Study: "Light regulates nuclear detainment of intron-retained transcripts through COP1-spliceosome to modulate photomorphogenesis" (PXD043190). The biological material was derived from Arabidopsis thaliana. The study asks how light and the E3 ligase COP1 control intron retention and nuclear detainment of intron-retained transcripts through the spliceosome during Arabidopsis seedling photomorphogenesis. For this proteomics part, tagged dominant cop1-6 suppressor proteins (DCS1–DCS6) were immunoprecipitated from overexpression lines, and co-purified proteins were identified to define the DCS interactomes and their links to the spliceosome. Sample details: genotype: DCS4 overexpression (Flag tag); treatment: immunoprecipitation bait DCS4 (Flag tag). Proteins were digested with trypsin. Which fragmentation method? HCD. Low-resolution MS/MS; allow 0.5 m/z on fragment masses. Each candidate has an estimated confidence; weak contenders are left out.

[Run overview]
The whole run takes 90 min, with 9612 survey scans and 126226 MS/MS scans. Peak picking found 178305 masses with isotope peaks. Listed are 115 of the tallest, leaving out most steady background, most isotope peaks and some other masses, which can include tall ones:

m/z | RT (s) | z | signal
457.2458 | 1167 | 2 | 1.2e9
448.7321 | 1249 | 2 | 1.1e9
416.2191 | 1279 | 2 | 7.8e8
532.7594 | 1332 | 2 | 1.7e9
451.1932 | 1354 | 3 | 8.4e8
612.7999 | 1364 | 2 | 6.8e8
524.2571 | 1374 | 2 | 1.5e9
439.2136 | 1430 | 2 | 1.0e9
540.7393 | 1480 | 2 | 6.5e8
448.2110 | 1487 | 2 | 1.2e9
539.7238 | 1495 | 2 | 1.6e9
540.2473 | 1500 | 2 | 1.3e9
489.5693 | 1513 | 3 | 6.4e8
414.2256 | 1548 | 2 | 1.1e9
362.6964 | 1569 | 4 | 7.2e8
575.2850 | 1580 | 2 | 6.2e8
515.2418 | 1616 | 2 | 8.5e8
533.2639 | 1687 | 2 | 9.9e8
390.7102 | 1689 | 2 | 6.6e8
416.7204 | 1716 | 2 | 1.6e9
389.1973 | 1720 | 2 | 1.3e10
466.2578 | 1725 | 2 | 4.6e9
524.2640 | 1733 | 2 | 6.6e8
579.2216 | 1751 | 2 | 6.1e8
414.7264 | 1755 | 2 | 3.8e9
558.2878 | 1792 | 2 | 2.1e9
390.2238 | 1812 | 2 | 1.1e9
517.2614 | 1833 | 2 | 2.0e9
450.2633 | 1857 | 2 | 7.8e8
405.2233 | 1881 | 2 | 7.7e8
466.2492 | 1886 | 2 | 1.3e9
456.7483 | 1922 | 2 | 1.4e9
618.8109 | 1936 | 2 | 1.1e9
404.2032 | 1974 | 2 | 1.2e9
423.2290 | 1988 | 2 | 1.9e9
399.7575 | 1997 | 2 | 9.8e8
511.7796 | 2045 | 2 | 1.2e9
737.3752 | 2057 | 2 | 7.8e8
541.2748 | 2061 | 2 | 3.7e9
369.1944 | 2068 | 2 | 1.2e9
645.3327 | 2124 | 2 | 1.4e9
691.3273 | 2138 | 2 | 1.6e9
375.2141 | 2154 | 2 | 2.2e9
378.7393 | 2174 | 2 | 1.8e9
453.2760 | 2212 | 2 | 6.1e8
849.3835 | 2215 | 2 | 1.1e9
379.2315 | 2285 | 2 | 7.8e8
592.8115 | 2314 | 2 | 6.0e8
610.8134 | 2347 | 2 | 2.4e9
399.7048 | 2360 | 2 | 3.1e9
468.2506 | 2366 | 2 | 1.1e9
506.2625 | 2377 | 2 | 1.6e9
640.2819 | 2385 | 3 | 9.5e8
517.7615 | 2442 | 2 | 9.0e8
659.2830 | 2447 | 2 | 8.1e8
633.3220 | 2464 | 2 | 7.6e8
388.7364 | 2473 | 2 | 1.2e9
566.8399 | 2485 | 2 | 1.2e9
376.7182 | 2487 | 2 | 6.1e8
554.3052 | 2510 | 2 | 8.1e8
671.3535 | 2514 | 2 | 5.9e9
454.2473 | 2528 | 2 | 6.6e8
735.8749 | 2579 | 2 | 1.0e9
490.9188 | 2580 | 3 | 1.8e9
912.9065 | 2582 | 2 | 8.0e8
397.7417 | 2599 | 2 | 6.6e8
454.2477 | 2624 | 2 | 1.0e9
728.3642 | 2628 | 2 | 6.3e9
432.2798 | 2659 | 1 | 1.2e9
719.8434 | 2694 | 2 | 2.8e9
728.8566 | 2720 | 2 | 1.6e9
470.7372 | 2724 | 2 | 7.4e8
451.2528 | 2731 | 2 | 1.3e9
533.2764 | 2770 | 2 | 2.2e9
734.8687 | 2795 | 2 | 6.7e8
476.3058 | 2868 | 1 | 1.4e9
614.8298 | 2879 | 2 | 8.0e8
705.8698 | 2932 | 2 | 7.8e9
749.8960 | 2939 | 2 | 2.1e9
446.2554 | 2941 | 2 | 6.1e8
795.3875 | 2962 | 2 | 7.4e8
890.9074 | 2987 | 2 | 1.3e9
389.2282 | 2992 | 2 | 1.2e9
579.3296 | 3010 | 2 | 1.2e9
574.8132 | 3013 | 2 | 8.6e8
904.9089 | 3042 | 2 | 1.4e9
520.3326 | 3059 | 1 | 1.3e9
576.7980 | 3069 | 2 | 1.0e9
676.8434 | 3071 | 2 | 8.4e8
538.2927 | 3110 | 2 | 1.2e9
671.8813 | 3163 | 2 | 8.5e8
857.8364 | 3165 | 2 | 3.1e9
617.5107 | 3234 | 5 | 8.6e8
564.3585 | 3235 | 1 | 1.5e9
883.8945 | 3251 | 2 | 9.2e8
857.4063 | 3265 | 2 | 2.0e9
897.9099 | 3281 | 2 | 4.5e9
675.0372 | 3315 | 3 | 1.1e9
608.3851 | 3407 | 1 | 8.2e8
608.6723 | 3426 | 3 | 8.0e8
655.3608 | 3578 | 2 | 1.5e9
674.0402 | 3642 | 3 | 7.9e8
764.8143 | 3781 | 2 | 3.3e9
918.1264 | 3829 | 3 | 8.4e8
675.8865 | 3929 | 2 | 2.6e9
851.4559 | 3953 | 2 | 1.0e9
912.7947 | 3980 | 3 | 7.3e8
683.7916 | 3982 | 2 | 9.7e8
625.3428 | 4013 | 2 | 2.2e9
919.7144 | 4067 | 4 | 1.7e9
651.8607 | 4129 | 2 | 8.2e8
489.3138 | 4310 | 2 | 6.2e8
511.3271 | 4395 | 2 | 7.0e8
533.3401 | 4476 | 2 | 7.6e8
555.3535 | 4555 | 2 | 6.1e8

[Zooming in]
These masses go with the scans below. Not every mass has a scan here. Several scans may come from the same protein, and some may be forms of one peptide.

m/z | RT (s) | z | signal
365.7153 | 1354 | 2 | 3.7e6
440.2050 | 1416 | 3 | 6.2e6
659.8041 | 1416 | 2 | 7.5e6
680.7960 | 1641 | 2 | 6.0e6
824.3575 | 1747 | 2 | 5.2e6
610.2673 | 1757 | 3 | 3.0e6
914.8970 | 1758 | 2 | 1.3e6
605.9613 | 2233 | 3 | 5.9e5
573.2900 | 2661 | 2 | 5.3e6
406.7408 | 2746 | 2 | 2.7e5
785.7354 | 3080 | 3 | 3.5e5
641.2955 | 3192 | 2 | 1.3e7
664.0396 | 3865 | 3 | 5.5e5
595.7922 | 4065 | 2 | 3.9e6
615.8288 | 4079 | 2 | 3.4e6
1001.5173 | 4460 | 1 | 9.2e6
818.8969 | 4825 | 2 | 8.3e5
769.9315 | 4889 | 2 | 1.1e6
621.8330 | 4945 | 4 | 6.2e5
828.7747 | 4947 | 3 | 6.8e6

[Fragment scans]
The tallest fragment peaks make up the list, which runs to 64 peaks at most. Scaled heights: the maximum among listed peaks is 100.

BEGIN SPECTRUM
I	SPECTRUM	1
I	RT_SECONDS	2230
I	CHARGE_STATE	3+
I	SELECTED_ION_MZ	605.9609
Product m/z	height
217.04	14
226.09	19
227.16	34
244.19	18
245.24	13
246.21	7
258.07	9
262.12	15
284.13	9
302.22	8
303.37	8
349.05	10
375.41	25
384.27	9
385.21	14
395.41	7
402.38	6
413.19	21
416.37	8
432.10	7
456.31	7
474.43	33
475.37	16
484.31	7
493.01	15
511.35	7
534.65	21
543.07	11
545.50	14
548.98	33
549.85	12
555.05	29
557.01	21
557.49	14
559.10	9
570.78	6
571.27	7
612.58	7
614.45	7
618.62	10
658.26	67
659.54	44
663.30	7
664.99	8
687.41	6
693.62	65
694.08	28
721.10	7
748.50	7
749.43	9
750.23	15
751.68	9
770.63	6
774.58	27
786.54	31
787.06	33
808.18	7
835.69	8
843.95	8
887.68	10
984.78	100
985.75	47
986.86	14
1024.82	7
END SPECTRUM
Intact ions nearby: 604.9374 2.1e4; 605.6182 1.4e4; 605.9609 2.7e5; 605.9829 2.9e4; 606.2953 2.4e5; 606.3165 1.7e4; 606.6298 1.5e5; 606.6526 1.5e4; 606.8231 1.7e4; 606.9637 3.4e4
Ions assigned:
984.78 y9
658.26 y12++
693.62 y13++
985.75 y9 iso1
659.54 y6
227.16 b2-H2O
474.43 y4
786.54 y15++
774.58 y7
375.41 y3
557.01 y10++
413.19 b4-H2O
244.19 y2-H2O
493.01 y9++
545.50 y5
887.68 y8
843.95 y16++
302.22 b3
571.27 b6-H2O
614.45 y11++
484.31 b5-H2O
Assignment: EDGEASDKPLDNAVLSR (prob. 0.99)
Protein: Calcium-dependent protein kinase 3 (CPK3, Q42479)

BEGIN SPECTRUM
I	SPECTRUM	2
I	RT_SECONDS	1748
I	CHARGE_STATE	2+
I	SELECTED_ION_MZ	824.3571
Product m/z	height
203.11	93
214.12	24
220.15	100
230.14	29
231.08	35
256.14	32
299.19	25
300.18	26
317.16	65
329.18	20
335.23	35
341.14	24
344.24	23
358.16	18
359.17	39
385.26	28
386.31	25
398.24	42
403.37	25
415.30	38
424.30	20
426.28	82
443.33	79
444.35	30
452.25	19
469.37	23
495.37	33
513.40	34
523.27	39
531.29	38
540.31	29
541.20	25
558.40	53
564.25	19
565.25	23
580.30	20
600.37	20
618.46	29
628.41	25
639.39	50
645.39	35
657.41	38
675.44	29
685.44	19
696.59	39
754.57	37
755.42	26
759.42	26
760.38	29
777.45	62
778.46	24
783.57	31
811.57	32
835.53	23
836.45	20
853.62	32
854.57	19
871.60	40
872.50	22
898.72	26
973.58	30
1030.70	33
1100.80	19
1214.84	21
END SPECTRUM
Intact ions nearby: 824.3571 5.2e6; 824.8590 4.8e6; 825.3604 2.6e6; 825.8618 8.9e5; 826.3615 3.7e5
Ions assigned:
220.15 y2
777.45 y8
871.60 b9
657.41 b7-H2O
531.29 b5
335.23 y3
513.40 b5-H2O
1030.70 y11
973.58 y10
618.46 b6
760.38 y8-NH3
675.44 b7
385.26 b4-H2O
759.42 y8-H2O
403.37 b4
778.46 y8 iso1
872.50 b9 iso1
1214.84 b13
600.37 b6-H2O
1100.80 b12
Assignment: ATTEQSGPVGGDNVDSN (prob. 0.99)
Protein: PGR5-like protein 1A, chloroplastic (PGRL1A, Q8H112)

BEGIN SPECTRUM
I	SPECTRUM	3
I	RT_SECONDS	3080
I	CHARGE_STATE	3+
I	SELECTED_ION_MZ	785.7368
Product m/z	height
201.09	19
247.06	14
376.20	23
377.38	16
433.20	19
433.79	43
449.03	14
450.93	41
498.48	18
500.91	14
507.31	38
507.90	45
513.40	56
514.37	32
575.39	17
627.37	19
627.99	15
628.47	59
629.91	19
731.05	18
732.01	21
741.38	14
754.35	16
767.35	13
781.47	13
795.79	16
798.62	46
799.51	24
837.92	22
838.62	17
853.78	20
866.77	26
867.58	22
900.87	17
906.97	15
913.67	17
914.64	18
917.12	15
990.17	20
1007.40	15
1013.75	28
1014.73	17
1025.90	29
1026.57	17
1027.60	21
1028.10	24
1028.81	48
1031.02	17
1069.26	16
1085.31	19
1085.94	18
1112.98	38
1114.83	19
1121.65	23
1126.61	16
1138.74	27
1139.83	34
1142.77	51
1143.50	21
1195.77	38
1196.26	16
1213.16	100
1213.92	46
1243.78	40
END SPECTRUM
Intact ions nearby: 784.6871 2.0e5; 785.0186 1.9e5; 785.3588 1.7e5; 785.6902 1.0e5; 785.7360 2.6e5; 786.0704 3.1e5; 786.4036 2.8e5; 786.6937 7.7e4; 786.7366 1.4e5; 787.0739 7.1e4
Ions assigned:
628.47 y6
513.40 y5
1142.77 y11
1028.81 y10
798.62 y8
433.79 b8++
1243.78 y12
507.31 b9++
1112.98 b10 or y21-H2O++
1025.90 b20-H2O++
1013.75 b9
866.77 b8
799.51 y8 iso1
1121.65 y21++
913.67 y9
1014.73 b9 iso1
741.38 y7
Assignment: ISGERPIIM[+15.9949]VTNDDGIDAPGLR (prob. 0.99)
Protein: At4g14930 (DL3505W, Q8LAM2)

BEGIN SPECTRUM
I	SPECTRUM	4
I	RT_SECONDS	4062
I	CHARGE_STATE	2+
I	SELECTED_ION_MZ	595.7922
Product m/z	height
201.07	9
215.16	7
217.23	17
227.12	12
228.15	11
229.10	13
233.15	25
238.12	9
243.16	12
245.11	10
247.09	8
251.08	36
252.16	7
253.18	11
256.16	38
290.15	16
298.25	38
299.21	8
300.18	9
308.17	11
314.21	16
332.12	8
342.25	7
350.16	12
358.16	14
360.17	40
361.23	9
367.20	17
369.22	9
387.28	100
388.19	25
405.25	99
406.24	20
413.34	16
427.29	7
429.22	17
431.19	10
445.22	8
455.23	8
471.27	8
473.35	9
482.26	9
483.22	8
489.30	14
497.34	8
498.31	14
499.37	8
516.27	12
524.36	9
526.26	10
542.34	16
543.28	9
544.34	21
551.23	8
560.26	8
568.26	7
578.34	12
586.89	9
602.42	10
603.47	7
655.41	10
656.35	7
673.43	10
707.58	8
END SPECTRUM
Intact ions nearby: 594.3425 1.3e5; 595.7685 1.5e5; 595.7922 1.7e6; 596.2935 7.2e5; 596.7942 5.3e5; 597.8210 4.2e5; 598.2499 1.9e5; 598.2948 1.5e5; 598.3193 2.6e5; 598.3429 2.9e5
Ions assigned:
405.25 y4
298.25 b3
251.08 y2
233.15 y2-H2O
544.34 b5
406.24 y4 iso1
429.22 b4
290.15 y3-H2O
516.27 y5-H2O or a5
308.17 y3
526.26 b5-H2O
586.89 prec-H2O++
Assignment: AILMDLEPGTM (prob. 0.98)
Protein: Tubulin beta-6 chain (TUBB6, P29514)

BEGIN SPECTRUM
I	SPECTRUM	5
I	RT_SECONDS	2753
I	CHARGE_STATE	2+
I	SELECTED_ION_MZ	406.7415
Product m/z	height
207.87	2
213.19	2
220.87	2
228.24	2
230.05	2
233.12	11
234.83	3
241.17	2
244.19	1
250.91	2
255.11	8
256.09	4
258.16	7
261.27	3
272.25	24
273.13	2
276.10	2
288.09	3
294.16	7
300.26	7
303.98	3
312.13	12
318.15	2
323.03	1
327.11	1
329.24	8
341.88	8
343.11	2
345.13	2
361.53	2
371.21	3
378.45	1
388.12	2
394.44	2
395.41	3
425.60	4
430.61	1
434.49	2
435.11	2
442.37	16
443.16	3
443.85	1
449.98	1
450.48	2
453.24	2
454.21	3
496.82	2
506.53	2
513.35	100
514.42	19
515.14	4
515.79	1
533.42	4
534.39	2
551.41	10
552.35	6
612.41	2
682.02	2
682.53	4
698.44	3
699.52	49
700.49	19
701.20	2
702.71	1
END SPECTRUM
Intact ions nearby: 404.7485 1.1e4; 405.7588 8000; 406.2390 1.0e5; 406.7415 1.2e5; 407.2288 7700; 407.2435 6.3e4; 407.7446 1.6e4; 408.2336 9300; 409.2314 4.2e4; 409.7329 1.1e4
Ions assigned:
513.35 y5
699.52 y6
272.25 y2 or a2
514.42 y5 iso1
700.49 y6 iso1
442.37 y4
329.24 y3
300.26 b2
682.53 y6-NH3
371.21 b3
Assignment: IWALGPR (prob. 0.99)
Protein: Elongation factor-like 1 (At3g22980, A0A654F9U8)

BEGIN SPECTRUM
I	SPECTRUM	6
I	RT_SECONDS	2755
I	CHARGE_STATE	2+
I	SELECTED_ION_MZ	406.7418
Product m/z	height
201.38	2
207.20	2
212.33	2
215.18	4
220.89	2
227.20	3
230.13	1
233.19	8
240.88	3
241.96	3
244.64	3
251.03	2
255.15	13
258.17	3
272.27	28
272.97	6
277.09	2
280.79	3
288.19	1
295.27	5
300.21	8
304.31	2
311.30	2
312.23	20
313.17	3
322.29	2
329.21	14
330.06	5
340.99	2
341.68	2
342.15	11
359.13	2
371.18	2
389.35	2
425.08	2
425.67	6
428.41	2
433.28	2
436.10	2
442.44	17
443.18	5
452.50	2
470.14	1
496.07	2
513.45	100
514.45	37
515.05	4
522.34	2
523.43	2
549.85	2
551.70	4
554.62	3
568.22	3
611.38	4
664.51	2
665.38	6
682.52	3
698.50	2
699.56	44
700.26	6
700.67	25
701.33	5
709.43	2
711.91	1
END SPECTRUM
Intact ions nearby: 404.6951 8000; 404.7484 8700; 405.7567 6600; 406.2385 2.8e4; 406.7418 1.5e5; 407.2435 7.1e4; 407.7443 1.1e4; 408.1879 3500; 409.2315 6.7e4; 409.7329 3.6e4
Same precursor as scan 5 and at about the same time. Shared peaks include scan 5's b2, b3, y3, y4, y5 and y6.
Ions assigned:
513.45 y5
699.56 y6
514.45 y5 iso1
272.27 y2 or a2
312.23 y3-NH3
442.44 y4
329.21 y3
255.15 y2-NH3
300.21 b2
682.52 y6-NH3
523.43 b5-H2O
371.18 b3
Assignment: IWALGPR (prob. 0.99)
Protein: Elongation factor-like 1 (At3g22980, A0A654F9U8)

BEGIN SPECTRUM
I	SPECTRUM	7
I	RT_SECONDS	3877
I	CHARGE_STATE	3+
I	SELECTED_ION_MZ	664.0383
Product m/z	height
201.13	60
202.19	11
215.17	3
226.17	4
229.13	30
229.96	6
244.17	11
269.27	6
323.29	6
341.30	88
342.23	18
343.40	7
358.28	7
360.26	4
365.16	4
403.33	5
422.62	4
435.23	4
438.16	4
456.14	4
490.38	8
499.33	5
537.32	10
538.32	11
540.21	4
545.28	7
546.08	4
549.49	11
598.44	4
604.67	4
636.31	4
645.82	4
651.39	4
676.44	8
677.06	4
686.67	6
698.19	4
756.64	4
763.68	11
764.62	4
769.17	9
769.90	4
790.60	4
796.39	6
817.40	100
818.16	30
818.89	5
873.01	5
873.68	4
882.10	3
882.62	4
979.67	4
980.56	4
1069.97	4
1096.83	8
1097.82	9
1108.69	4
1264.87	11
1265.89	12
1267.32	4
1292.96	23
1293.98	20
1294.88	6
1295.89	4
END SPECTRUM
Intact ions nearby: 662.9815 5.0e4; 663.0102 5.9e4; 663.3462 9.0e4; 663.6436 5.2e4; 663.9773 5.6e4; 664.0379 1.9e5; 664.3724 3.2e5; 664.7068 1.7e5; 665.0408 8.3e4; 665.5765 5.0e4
Ions assigned:
817.40 y15++
341.30 y3
201.13 a2
229.13 b2
244.17 y2
537.32 y5
676.44 y12++
358.28 b3
269.27 y5++
323.29 y3-H2O
226.17 y2-H2O
598.44 y11++
Assignment: DLEPALRPIDFSVPVPPK (prob. 0.99)
Protein: Translation initiation factor eIF2B subunit alpha (At1g53900, A0A1P8AT59)

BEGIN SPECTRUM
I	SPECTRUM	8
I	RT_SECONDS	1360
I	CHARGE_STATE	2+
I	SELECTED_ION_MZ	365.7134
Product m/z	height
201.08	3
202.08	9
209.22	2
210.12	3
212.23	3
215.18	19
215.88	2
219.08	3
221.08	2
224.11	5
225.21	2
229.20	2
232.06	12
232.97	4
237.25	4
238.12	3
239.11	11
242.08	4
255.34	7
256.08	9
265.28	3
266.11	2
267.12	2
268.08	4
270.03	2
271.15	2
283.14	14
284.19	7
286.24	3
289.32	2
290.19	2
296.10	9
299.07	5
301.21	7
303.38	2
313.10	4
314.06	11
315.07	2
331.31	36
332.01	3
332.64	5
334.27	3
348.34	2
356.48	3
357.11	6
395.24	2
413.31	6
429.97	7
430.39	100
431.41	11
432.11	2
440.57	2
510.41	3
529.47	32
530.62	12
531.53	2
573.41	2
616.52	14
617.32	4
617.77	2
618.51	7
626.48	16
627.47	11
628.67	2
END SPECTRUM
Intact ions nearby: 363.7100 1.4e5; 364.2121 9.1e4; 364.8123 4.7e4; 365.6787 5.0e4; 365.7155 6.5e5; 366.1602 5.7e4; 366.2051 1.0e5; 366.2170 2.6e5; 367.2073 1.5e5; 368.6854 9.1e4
Ions assigned:
430.39 y4
331.31 y3
529.47 y5
215.18 y2-NH3
616.52 y6
283.14 b3-H2O
232.06 y2
530.62 y5 iso1
431.41 y4 iso1
202.08 b2
301.21 b3
Assignment: NSVVVGR (prob. 0.99)
Protein: Protein NDH-DEPENDENT CYCLIC ELECTRON FLOW 5 (NDF5, Q9C503)

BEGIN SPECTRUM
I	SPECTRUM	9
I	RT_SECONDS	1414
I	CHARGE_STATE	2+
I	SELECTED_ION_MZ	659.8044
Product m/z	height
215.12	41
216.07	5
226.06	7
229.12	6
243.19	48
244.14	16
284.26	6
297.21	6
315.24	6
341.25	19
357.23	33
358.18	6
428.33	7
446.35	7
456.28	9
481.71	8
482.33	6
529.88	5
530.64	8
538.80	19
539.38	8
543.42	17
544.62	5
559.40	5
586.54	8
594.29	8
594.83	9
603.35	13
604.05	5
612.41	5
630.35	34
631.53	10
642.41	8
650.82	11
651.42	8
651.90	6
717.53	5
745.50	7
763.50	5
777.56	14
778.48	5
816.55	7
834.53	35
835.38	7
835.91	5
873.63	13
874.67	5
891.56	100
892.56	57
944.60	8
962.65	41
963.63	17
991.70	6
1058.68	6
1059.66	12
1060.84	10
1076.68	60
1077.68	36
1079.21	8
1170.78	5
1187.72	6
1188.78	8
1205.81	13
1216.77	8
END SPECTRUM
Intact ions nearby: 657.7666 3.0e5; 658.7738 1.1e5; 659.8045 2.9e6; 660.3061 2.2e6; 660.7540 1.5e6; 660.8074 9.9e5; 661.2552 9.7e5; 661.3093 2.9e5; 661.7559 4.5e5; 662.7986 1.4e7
Ions assigned:
891.56 y9
1076.68 y11
892.56 y9 iso1
243.19 b2
215.12 a2
962.65 y10
1077.68 y11 iso1
834.53 y8
630.35 y6
357.23 b3
341.25 y3
538.80 y11++
963.63 y10 iso1
543.42 y5
777.56 y7
873.63 y9-H2O
1205.81 y12
603.35 y12++
1059.66 y11-NH3
650.82 prec-H2O++
631.53 y6 iso1
1060.84 y11-NH3 iso1
456.28 y4
944.60 y10-H2O
1188.78 y12-NH3
816.55 y8-H2O
446.35 y9++
835.38 y8 iso1
428.33 b4
1187.72 y12-H2O
358.18 b3 iso1
284.26 y2
1058.68 y11-H2O
544.62 y5 iso1
612.41 y6-H2O
778.48 y7 iso1
874.67 y9-H2O iso1
Assignment: IENAGGFSSDGHK (prob. 0.99)
Protein: Sedoheptulose-1,7-bisphosphatase, chloroplastic (At3g55800, P46283)

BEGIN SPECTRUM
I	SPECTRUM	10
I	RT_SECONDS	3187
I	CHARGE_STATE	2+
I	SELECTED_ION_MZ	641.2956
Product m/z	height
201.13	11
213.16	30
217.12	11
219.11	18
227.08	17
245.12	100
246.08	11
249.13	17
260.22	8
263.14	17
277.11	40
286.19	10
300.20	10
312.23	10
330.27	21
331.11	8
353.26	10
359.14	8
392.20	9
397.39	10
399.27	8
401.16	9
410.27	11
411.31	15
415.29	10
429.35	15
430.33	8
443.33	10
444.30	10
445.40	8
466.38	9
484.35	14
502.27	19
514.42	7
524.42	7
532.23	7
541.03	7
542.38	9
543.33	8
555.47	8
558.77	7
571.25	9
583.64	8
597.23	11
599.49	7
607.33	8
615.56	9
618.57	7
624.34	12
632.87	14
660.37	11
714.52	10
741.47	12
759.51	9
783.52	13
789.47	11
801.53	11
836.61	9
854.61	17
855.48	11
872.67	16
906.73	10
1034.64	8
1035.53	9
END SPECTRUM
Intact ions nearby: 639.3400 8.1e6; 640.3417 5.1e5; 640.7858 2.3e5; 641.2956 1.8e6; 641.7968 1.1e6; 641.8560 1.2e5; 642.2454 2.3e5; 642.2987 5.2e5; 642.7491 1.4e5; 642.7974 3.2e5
Ions assigned:
245.12 y2-H2O
213.16 b2
854.61 b9-H2O
263.14 y2
872.67 b9
429.35 b4
411.31 b4-H2O
783.52 b8-H2O
410.27 y3
855.48 b9-H2O iso1
801.53 b8
714.52 b7
300.20 b3
392.20 y3-H2O
542.38 b5
524.42 b5-H2O
514.42 a5
599.49 b6
Assignment: VISELGDSAFED (prob. 0.99)
Protein: Beta carbonic anhydrase 1, chloroplastic (BCA1, P27140)

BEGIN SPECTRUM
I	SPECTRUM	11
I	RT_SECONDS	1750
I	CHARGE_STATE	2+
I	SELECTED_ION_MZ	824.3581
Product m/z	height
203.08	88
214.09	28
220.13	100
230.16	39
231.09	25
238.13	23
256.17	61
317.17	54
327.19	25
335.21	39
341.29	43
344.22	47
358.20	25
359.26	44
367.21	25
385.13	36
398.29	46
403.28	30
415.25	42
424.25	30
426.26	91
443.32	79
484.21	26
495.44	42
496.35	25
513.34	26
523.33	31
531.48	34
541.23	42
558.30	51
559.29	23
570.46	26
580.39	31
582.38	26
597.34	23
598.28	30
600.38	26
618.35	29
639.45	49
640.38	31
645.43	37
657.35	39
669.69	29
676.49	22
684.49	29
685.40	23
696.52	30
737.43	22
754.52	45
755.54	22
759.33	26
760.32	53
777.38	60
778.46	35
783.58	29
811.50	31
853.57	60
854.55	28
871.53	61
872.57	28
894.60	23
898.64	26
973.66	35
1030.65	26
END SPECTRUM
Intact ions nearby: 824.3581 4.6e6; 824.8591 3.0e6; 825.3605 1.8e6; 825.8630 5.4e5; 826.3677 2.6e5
Same precursor as scan 2 and at about the same time. Recurring here: scan 2's b5, b6, b9, y2, y3, y8, y10 and y11.
Ions assigned:
220.13 y2
256.17 b3-H2O
871.53 b9
777.38 y8
657.35 b7-H2O
335.21 y3
973.66 y10
778.46 y8 iso1
531.48 b5
403.28 b4
618.35 b6
872.57 b9 iso1
1030.65 y11
600.38 b6-H2O
513.34 b5-H2O
759.33 y8-H2O
Assignment: ATTEQSGPVGGDNVDSN (prob. 0.90)
Protein: PGR5-like protein 1A, chloroplastic (PGRL1A, Q8H112)

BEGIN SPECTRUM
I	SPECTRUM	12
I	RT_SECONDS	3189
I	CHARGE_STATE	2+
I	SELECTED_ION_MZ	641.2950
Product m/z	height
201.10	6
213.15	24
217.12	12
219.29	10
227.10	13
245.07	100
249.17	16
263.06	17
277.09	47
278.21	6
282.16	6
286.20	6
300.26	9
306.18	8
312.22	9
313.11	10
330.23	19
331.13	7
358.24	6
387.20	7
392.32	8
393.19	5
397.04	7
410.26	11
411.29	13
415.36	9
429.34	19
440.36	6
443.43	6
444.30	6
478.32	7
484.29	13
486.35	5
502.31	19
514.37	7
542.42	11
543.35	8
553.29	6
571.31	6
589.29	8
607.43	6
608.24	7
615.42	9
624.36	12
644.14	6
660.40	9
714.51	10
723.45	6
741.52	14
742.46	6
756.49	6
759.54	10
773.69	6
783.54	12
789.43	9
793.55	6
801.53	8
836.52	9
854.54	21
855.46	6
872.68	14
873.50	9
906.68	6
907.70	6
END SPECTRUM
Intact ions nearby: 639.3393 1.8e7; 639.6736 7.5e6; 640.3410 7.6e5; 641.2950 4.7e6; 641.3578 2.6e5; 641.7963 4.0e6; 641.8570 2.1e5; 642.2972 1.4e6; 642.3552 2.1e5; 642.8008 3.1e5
The same precursor as scan 10 and at about the same time. Recurring here: that scan's b2, b3, b4, b5, b7, b8, y2 and y3.
Ions assigned:
245.07 y2-H2O
213.15 b2
854.54 b9-H2O
429.34 b4
263.06 y2
411.29 b4-H2O
783.54 b8-H2O
410.26 y3
542.42 b5
714.51 b7
300.26 b3
801.53 b8
514.37 a5
855.46 b9-H2O iso1
Assignment: VISELGDSAFED (prob. 0.99)
Protein: Beta carbonic anhydrase 1, chloroplastic (BCA1, P27140)

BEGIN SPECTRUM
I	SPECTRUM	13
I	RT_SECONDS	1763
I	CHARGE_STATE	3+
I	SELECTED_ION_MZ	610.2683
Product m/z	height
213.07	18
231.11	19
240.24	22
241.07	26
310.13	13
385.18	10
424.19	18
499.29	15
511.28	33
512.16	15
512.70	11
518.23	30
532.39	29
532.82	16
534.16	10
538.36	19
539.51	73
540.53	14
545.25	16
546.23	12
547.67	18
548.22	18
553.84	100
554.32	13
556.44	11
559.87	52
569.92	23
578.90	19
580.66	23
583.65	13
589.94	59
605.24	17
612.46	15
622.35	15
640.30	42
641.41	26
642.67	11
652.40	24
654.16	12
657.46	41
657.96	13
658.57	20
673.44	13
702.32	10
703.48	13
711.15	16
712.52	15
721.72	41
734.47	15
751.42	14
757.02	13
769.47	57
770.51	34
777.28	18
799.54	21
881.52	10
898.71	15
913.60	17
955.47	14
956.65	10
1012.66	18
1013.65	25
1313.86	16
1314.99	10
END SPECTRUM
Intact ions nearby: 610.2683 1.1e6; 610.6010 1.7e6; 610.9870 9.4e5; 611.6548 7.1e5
Ions assigned:
769.47 y6
640.30 y5
721.72 y13++
657.46 y12++
770.51 y6 iso1
511.28 y4
241.07 b2-H2O
652.40 b6-H2O
580.66 y10++
231.11 a2
424.19 y3
499.29 b4-NH3
512.16 y4 iso1
622.35 y5-H2O
955.47 y8
751.42 y6-H2O or b14-H2O++
310.13 y2
703.48 b13++
956.65 y8 iso1
385.18 y6++
Assignment: EEEKPGFGGEEESNYK (prob. 0.99)
Protein: Protein NDH-DEPENDENT CYCLIC ELECTRON FLOW 5 (NDF5, Q9C503)

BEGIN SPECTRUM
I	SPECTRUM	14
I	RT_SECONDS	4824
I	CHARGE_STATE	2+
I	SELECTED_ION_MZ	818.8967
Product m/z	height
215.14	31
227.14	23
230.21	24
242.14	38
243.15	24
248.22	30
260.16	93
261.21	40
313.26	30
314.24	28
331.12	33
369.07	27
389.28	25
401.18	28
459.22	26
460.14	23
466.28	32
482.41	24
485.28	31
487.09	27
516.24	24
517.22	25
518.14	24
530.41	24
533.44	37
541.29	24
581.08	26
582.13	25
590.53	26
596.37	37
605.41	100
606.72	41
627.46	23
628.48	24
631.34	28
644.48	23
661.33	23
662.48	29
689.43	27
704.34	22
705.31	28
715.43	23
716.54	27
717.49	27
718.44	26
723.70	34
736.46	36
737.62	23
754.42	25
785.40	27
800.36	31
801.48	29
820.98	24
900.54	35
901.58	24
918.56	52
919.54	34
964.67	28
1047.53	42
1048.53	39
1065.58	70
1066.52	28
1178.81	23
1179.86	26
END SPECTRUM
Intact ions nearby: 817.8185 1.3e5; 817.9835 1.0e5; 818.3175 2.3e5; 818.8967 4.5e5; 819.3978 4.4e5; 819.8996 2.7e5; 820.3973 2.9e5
Ions assigned:
260.16 y2
1065.58 b9
918.56 b8
1047.53 b9-H2O
242.14 y2-H2O
919.54 b8 iso1
331.12 y3
215.14 b2
313.26 y3-H2O
401.18 b4
1066.52 b9 iso1
459.22 y4
661.33 b6
Assignment: TIGEMEQEFLQALQ (prob. 0.99)
Protein: PGR5-like protein 1A, chloroplastic (PGRL1A, Q8H112)

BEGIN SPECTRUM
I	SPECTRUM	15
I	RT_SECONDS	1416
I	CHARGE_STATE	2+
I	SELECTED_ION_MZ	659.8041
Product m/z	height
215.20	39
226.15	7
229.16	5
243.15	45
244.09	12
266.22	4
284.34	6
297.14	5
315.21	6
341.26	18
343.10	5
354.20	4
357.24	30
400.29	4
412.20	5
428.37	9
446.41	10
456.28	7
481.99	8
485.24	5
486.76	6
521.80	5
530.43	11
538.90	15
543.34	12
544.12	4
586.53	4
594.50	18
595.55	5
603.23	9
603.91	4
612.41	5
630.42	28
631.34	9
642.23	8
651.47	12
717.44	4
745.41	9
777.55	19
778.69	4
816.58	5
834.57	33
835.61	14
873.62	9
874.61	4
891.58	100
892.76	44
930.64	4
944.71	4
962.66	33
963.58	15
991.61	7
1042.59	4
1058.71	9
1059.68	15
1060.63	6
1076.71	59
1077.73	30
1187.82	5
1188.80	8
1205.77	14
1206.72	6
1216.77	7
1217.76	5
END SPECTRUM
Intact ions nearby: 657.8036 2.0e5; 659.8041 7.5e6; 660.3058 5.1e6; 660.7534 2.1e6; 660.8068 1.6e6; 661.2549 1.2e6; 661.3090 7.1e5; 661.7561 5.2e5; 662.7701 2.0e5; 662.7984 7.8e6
Same precursor as scan 9 and at about the same time. The peaks in common include that scan's y7, y8, y9, y9++, y10, y11, y11++ and y12.
Ions assigned:
891.58 y9
1076.71 y11
243.15 b2
892.76 y9 iso1
215.20 a2
834.57 y8
962.66 y10
1077.73 y11 iso1
357.24 b3
630.42 y6
777.55 y7
341.26 y3
594.50 y12-H2O++
963.58 y10 iso1
538.90 y11++
1059.68 y11-NH3
835.61 y8 iso1
1205.77 y12
543.34 y5
446.41 y9++
631.34 y6 iso1
428.37 b4
873.62 y9-H2O
1058.71 y11-H2O
481.99 y10++
1188.80 y12-NH3
456.28 y4
1060.63 y11-NH3 iso1
1206.72 y12 iso1
284.34 y2
1187.82 y12-H2O
816.58 y8-H2O
612.41 y6-H2O
485.24 b5
400.29 a4
944.71 y10-H2O
778.69 y7 iso1
Assignment: IENAGGFSSDGHK (prob. 0.99)
Protein: Sedoheptulose-1,7-bisphosphatase, chloroplastic (At3g55800, P46283)

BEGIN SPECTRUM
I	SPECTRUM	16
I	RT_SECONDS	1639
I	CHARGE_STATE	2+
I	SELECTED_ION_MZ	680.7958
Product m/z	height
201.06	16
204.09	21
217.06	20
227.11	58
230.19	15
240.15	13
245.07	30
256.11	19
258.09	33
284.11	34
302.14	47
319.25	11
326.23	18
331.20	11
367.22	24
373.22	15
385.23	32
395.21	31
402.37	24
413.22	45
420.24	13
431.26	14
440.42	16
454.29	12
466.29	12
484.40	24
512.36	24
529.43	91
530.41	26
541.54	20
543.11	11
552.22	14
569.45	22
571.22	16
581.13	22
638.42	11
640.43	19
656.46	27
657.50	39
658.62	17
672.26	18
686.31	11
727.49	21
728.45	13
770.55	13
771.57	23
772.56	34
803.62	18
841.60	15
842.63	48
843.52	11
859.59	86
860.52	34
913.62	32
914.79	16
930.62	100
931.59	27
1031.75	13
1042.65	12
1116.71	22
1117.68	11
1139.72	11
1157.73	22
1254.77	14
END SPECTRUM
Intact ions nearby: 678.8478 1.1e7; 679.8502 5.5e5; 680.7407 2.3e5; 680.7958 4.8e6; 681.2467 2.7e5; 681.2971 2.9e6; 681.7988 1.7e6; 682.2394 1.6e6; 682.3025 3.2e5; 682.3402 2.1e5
Relative to scan 1, the neutral mass is about 455.28 Da lighter. Shared peaks include that scan's b3. Shifted by that mass: that scan's y7 to 319.25 (y3 here), y9 to 529.43 (y5 here).
Ions assigned:
930.62 y9
529.43 y5
859.59 y8
302.14 b3
413.22 b4-H2O
657.50 y6
772.56 y7
860.52 y8 iso1
913.62 y9-NH3
931.59 y9 iso1
512.36 y5-NH3
484.40 b5-H2O
1116.71 y11
1157.73 b11
658.62 y6 iso1
914.79 y9-NH3 iso1
841.60 y8-H2O
431.26 b4
1042.65 b10
1117.68 y11 iso1
1139.72 b11-H2O
686.31 b7-H2O
319.25 y3
Assignment: EDGEASDKPLDNA (prob. 0.99)
Protein: Calcium-dependent protein kinase 3 (CPK3, Q42479)

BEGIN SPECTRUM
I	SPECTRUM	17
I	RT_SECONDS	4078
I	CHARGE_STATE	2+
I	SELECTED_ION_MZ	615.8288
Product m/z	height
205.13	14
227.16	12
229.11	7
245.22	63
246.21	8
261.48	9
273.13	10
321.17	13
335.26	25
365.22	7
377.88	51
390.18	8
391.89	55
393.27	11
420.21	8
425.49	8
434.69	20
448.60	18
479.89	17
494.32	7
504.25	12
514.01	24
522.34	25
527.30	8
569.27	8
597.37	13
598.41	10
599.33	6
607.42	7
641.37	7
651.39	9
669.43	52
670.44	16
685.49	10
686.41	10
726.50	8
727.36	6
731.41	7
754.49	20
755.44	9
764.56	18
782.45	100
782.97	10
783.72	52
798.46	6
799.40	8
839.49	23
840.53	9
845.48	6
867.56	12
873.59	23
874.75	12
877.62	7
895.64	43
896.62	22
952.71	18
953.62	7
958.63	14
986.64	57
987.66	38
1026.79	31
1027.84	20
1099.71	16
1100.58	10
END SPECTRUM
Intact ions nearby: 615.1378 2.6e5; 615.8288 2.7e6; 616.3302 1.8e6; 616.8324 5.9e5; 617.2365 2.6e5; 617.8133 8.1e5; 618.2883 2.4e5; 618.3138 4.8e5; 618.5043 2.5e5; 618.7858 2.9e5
Ions assigned:
245.22 y2
986.64 b9
987.66 b9 iso1
1026.79 y9
514.01 y9++
873.59 b8
1027.84 y9 iso1
1099.71 b10
205.13 b2
597.37 b6
874.75 b8 iso1
1100.58 b10 iso1
726.50 b7
845.48 a8
Assignment: GFPGTHEFLLL (prob. 0.98)
Protein: Sedoheptulose-1,7-bisphosphatase, chloroplastic (At3g55800, P46283)

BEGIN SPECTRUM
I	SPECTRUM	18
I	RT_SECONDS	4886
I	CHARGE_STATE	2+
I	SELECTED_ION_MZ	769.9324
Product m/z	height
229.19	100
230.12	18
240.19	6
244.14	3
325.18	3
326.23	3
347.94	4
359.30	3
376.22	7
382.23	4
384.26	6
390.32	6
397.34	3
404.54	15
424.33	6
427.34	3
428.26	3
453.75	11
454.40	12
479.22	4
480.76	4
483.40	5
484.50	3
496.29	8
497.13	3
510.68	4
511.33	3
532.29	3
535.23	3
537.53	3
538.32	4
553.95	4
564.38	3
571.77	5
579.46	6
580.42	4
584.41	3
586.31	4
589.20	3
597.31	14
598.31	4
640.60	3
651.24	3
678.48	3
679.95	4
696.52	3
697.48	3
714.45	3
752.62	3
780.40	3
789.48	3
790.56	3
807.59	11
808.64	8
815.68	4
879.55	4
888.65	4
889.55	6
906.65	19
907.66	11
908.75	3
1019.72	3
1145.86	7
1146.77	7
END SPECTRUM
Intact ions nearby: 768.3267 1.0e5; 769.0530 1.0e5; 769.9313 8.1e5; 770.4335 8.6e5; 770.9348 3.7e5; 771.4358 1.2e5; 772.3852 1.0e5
Ions assigned:
229.19 y2
906.65 b9
597.31 b6
907.66 b9 iso1
807.59 b8
1146.77 b12-NH3
376.22 y3
384.26 b4
579.46 b6-H2O
889.55 b9-NH3
483.40 b5
598.31 b6 iso1
888.65 b9-H2O
789.48 b8-H2O
1019.72 b10
714.45 y7-H2O
Assignment: TPNAVNPLVLGSFPL (prob. 0.99)
Protein: Superoxide dismutase [Fe] 1, chloroplastic (FSD1, P21276)

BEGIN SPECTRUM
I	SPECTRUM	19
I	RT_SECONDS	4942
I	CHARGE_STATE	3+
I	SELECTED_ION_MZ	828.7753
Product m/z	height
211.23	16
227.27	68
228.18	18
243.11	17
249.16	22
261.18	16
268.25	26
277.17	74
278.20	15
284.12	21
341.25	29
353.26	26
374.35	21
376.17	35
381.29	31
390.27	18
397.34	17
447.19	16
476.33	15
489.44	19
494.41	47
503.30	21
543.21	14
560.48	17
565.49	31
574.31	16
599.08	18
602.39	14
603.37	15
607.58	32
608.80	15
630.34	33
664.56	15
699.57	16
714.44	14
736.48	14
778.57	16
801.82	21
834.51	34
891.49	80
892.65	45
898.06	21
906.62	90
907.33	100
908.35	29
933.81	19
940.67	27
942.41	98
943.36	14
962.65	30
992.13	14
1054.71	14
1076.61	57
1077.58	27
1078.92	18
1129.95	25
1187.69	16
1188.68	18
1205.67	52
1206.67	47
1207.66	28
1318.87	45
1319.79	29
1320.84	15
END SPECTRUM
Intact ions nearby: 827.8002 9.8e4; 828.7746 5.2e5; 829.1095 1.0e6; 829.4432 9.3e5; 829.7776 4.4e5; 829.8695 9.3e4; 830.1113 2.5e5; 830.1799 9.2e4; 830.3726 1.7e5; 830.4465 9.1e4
Against scan 9, this peptide measures about 1165.71 Da heavier. Shared peaks include that scan's y3, y6, y8, y9, y10, y11, y12 and y12++.
Ions assigned:
942.41 y19++
906.62 y18++
891.49 y9
227.27 b2
1076.61 y11
1205.67 y12
1206.67 y12 iso1
892.65 y9 iso1
1318.87 y13
834.51 y8
630.34 y6
962.65 y10
341.25 y3
1319.79 y13 iso1
940.67 b9
1077.58 y11 iso1
1129.95 y22++
374.35 b3
801.82 y16++
503.30 b4
603.37 y12++
602.39 b5
Assignment: LLFEVAPLGLLIENAGGFSSDGHK (prob. 0.99)
Protein: Sedoheptulose-1,7-bisphosphatase, chloroplastic (At3g55800, P46283)

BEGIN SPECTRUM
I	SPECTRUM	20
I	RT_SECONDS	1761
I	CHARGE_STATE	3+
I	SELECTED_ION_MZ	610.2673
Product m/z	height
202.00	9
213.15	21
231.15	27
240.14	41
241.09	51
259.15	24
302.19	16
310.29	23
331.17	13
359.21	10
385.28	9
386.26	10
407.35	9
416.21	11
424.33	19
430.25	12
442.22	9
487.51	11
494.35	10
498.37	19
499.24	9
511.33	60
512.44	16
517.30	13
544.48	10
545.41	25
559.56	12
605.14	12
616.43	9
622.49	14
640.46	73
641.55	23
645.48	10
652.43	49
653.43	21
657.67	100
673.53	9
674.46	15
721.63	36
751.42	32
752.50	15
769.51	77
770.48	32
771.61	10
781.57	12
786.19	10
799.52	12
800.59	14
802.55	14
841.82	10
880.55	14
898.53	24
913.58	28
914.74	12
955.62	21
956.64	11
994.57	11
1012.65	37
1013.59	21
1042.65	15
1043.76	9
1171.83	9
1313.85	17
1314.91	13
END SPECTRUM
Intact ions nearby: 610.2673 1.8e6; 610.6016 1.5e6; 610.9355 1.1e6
The same precursor as scan 13 and at about the same time. Recurring here: scan 13's y3, y4, y5, y6, y6++, y8, y12++ and y13++.
Ions assigned:
657.67 y12++
769.51 y6
640.46 y5
511.33 y4
241.09 b2-H2O
652.43 b6-H2O
1012.65 y9
721.63 y13++
770.48 y6 iso1
751.42 b14-H2O++ or y6-H2O
913.58 b9-H2O
231.15 a2
898.53 y7
259.15 b2
310.29 y2
641.55 y5 iso1
1013.59 y9 iso1
955.62 y8
424.33 y3
1313.85 y12
512.44 y4 iso1
622.49 y5-H2O
800.59 b7-NH3
880.55 y7-H2O
1314.91 y12 iso1
914.74 b9-H2O iso1
799.52 b7-H2O
956.64 y8 iso1
494.35 y4-NH3
786.19 y14++
385.28 y6++
407.35 y3-NH3
Assignment: EEEKPGFGGEEESNYK (prob. 0.99)
Protein: Protein NDH-DEPENDENT CYCLIC ELECTRON FLOW 5 (NDF5, Q9C503)

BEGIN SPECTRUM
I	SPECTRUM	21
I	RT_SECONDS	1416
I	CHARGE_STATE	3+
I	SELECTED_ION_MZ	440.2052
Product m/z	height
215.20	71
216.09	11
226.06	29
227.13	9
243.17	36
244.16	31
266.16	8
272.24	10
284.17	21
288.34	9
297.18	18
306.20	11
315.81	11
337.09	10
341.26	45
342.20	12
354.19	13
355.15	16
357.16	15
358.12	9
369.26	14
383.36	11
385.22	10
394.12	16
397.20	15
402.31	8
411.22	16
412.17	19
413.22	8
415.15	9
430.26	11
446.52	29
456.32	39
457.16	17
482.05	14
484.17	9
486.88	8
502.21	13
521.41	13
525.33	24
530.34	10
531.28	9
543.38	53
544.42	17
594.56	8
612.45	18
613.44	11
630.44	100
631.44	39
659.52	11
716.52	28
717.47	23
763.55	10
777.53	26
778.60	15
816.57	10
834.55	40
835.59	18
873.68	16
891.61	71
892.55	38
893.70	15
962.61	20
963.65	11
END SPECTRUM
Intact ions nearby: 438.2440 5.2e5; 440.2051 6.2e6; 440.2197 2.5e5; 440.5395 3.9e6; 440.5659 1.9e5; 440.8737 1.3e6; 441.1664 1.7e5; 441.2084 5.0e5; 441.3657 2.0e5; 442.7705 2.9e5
Same neutral mass as scan 15, at another charge and at about the same time. Recurring here: scan 15's y5, y6, y7, y8, y9, y9++, y10 and y10++.
Ions assigned:
630.44 y6
215.20 a2
891.61 y9
543.38 y5
341.26 y3
834.55 y8
631.44 y6 iso1
456.32 y4
892.55 y9 iso1
243.17 b2
446.52 y9++
777.53 y7
525.33 y5-H2O or b6-NH3
284.17 y2
962.61 y10
835.59 y8 iso1
544.42 y5 iso1
778.60 y7 iso1
482.05 y10++
963.65 y10 iso1
315.81 y6++
Assignment: IENAGGFSSDGHK (prob. 0.99)
Protein: Sedoheptulose-1,7-bisphosphatase, chloroplastic (At3g55800, P46283)

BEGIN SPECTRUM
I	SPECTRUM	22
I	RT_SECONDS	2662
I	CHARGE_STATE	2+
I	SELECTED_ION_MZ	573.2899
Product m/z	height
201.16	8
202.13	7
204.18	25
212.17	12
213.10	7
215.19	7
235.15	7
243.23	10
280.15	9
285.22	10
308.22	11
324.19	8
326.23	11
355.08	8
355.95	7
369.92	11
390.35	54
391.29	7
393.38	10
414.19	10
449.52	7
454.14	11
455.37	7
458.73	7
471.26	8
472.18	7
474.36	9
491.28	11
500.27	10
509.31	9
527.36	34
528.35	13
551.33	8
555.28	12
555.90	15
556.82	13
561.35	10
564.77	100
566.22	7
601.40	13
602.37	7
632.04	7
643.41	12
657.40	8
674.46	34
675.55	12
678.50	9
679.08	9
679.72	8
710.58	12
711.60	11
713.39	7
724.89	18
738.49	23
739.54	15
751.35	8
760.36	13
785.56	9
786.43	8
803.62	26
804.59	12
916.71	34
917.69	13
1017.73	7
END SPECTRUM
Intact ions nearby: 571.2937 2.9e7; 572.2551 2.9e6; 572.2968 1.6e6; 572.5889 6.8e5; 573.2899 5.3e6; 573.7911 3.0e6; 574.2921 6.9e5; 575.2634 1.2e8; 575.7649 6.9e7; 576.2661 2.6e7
Ions assigned:
564.77 prec-H2O++
390.35 y3
916.71 y7
527.36 y4
674.46 y5
803.62 y6
204.18 y2
738.49 b6-H2O
528.35 y4 iso1
917.69 y7 iso1
601.40 b5-H2O
212.17 b2-H2O
675.55 y5 iso1
804.59 y6 iso1
326.23 b3-NH3
657.40 y5-NH3
1017.73 y8
391.29 y3 iso1
Assignment: QTLEFHWGK (prob. 0.99)
Protein: Superoxide dismutase [Fe] 1, chloroplastic (FSD1, P21276)

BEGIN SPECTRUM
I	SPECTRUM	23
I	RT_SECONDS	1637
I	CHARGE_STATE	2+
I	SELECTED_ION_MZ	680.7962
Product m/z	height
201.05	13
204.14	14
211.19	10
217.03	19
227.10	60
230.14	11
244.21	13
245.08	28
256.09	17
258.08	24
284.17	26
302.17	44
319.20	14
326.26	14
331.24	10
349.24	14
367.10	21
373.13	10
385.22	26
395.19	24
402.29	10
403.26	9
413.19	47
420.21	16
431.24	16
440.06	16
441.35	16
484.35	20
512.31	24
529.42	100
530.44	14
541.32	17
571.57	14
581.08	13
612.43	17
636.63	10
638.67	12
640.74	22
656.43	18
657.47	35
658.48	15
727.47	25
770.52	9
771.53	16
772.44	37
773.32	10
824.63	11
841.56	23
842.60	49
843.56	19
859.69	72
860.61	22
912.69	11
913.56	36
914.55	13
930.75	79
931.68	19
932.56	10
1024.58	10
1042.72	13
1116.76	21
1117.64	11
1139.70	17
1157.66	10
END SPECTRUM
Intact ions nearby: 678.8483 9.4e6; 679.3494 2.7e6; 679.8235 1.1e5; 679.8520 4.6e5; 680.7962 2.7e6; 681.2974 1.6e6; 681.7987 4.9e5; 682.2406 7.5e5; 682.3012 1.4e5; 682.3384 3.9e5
The same precursor as scan 16 and at about the same time. Shared peaks include scan 16's b11, y3, y5, y6, y7, y8, y9 and y11.
Ions assigned:
529.42 y5
930.75 y9
859.69 y8
227.10 b2-H2O
413.19 b4-H2O
302.17 b3
772.44 y7
913.56 y9-NH3
657.47 y6
245.08 b2
284.17 b3-H2O
512.31 y5-NH3
841.56 y8-H2O
860.61 y8 iso1
1116.76 y11
484.35 b5-H2O
931.68 y9 iso1
1139.70 b11-H2O
431.24 b4
658.48 y6 iso1
204.14 y2
530.44 y5 iso1
319.20 y3
914.55 y9-NH3 iso1
1042.72 b10
1117.64 y11 iso1
773.32 y7 iso1
1024.58 b10-H2O
1157.66 b11
Assignment: EDGEASDKPLDNA (prob. 0.99)
Protein: Calcium-dependent protein kinase 3 (CPK3, Q42479)

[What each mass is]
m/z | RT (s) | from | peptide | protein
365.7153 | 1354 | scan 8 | NSVVVGR | NDF5
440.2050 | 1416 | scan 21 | IENAGGFSSDGHK | At3g55800
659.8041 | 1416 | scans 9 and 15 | IENAGGFSSDGHK | At3g55800
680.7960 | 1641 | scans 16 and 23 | EDGEASDKPLDNA | CPK3
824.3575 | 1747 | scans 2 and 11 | ATTEQSGPVGGDNVDSN | PGRL1A
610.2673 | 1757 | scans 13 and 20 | EEEKPGFGGEEESNYK | NDF5
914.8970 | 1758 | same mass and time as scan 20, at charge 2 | EEEKPGFGGEEESNYK | NDF5
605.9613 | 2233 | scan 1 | EDGEASDKPLDNAVLSR | CPK3
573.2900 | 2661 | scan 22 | QTLEFHWGK | FSD1
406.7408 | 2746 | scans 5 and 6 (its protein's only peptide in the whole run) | IWALGPR | Elongation factor-like 1 (A0A654F9U8) (rests on one peptide)
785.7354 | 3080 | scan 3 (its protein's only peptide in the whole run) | ISGERPIIM[+15.9949]VTNDDGIDAPGLR | At4g14930 (Q8LAM2) (rests on one peptide)
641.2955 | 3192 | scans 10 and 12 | VISELGDSAFED | BCA1
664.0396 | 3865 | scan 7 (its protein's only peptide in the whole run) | DLEPALRPIDFSVPVPPK | Translation initiation factor eIF2B subunit alpha (A0A1P8AT59) (rests on one peptide)
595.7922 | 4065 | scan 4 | AILMDLEPGTM | TUBB6
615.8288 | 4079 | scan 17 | GFPGTHEFLLL | At3g55800
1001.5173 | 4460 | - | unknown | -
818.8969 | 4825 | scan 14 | TIGEMEQEFLQALQ | PGRL1A
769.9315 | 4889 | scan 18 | TPNAVNPLVLGSFPL | FSD1
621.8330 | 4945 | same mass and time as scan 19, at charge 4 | LLFEVAPLGLLIENAGGFSSDGHK | At3g55800
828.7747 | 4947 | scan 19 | LLFEVAPLGLLIENAGGFSSDGHK | At3g55800

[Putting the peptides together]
- Scans 1, 16 and 23: 2 peptides of Calcium-dependent protein kinase 3 (CPK3, Q42479). These scans cover residues 338-354 of its 529 residues.
- Scans 2, 11 and 14: 2 peptides of PGR5-like protein 1A, chloroplastic (PGRL1A, Q8H112). These scans cover residues 61-77 and 91-104 of its 324 residues.
- Scans 8, 13 and 20: 2 peptides of Protein NDH-DEPENDENT CYCLIC ELECTRON FLOW 5 (NDF5, Q9C503). These scans cover residues 253-268 and 294-300 of its 354 residues.
- Scans 9, 15, 17, 19 and 21: 3 peptides of Sedoheptulose-1,7-bisphosphatase, chloroplastic (At3g55800, P46283). These scans cover residues 231-241 and 324-347 of its 393 residues.
- Scans 18 and 22: 2 peptides of Superoxide dismutase [Fe] 1, chloroplastic (FSD1, P21276). These scans cover residues 30-38 and 151-165 of its 212 residues.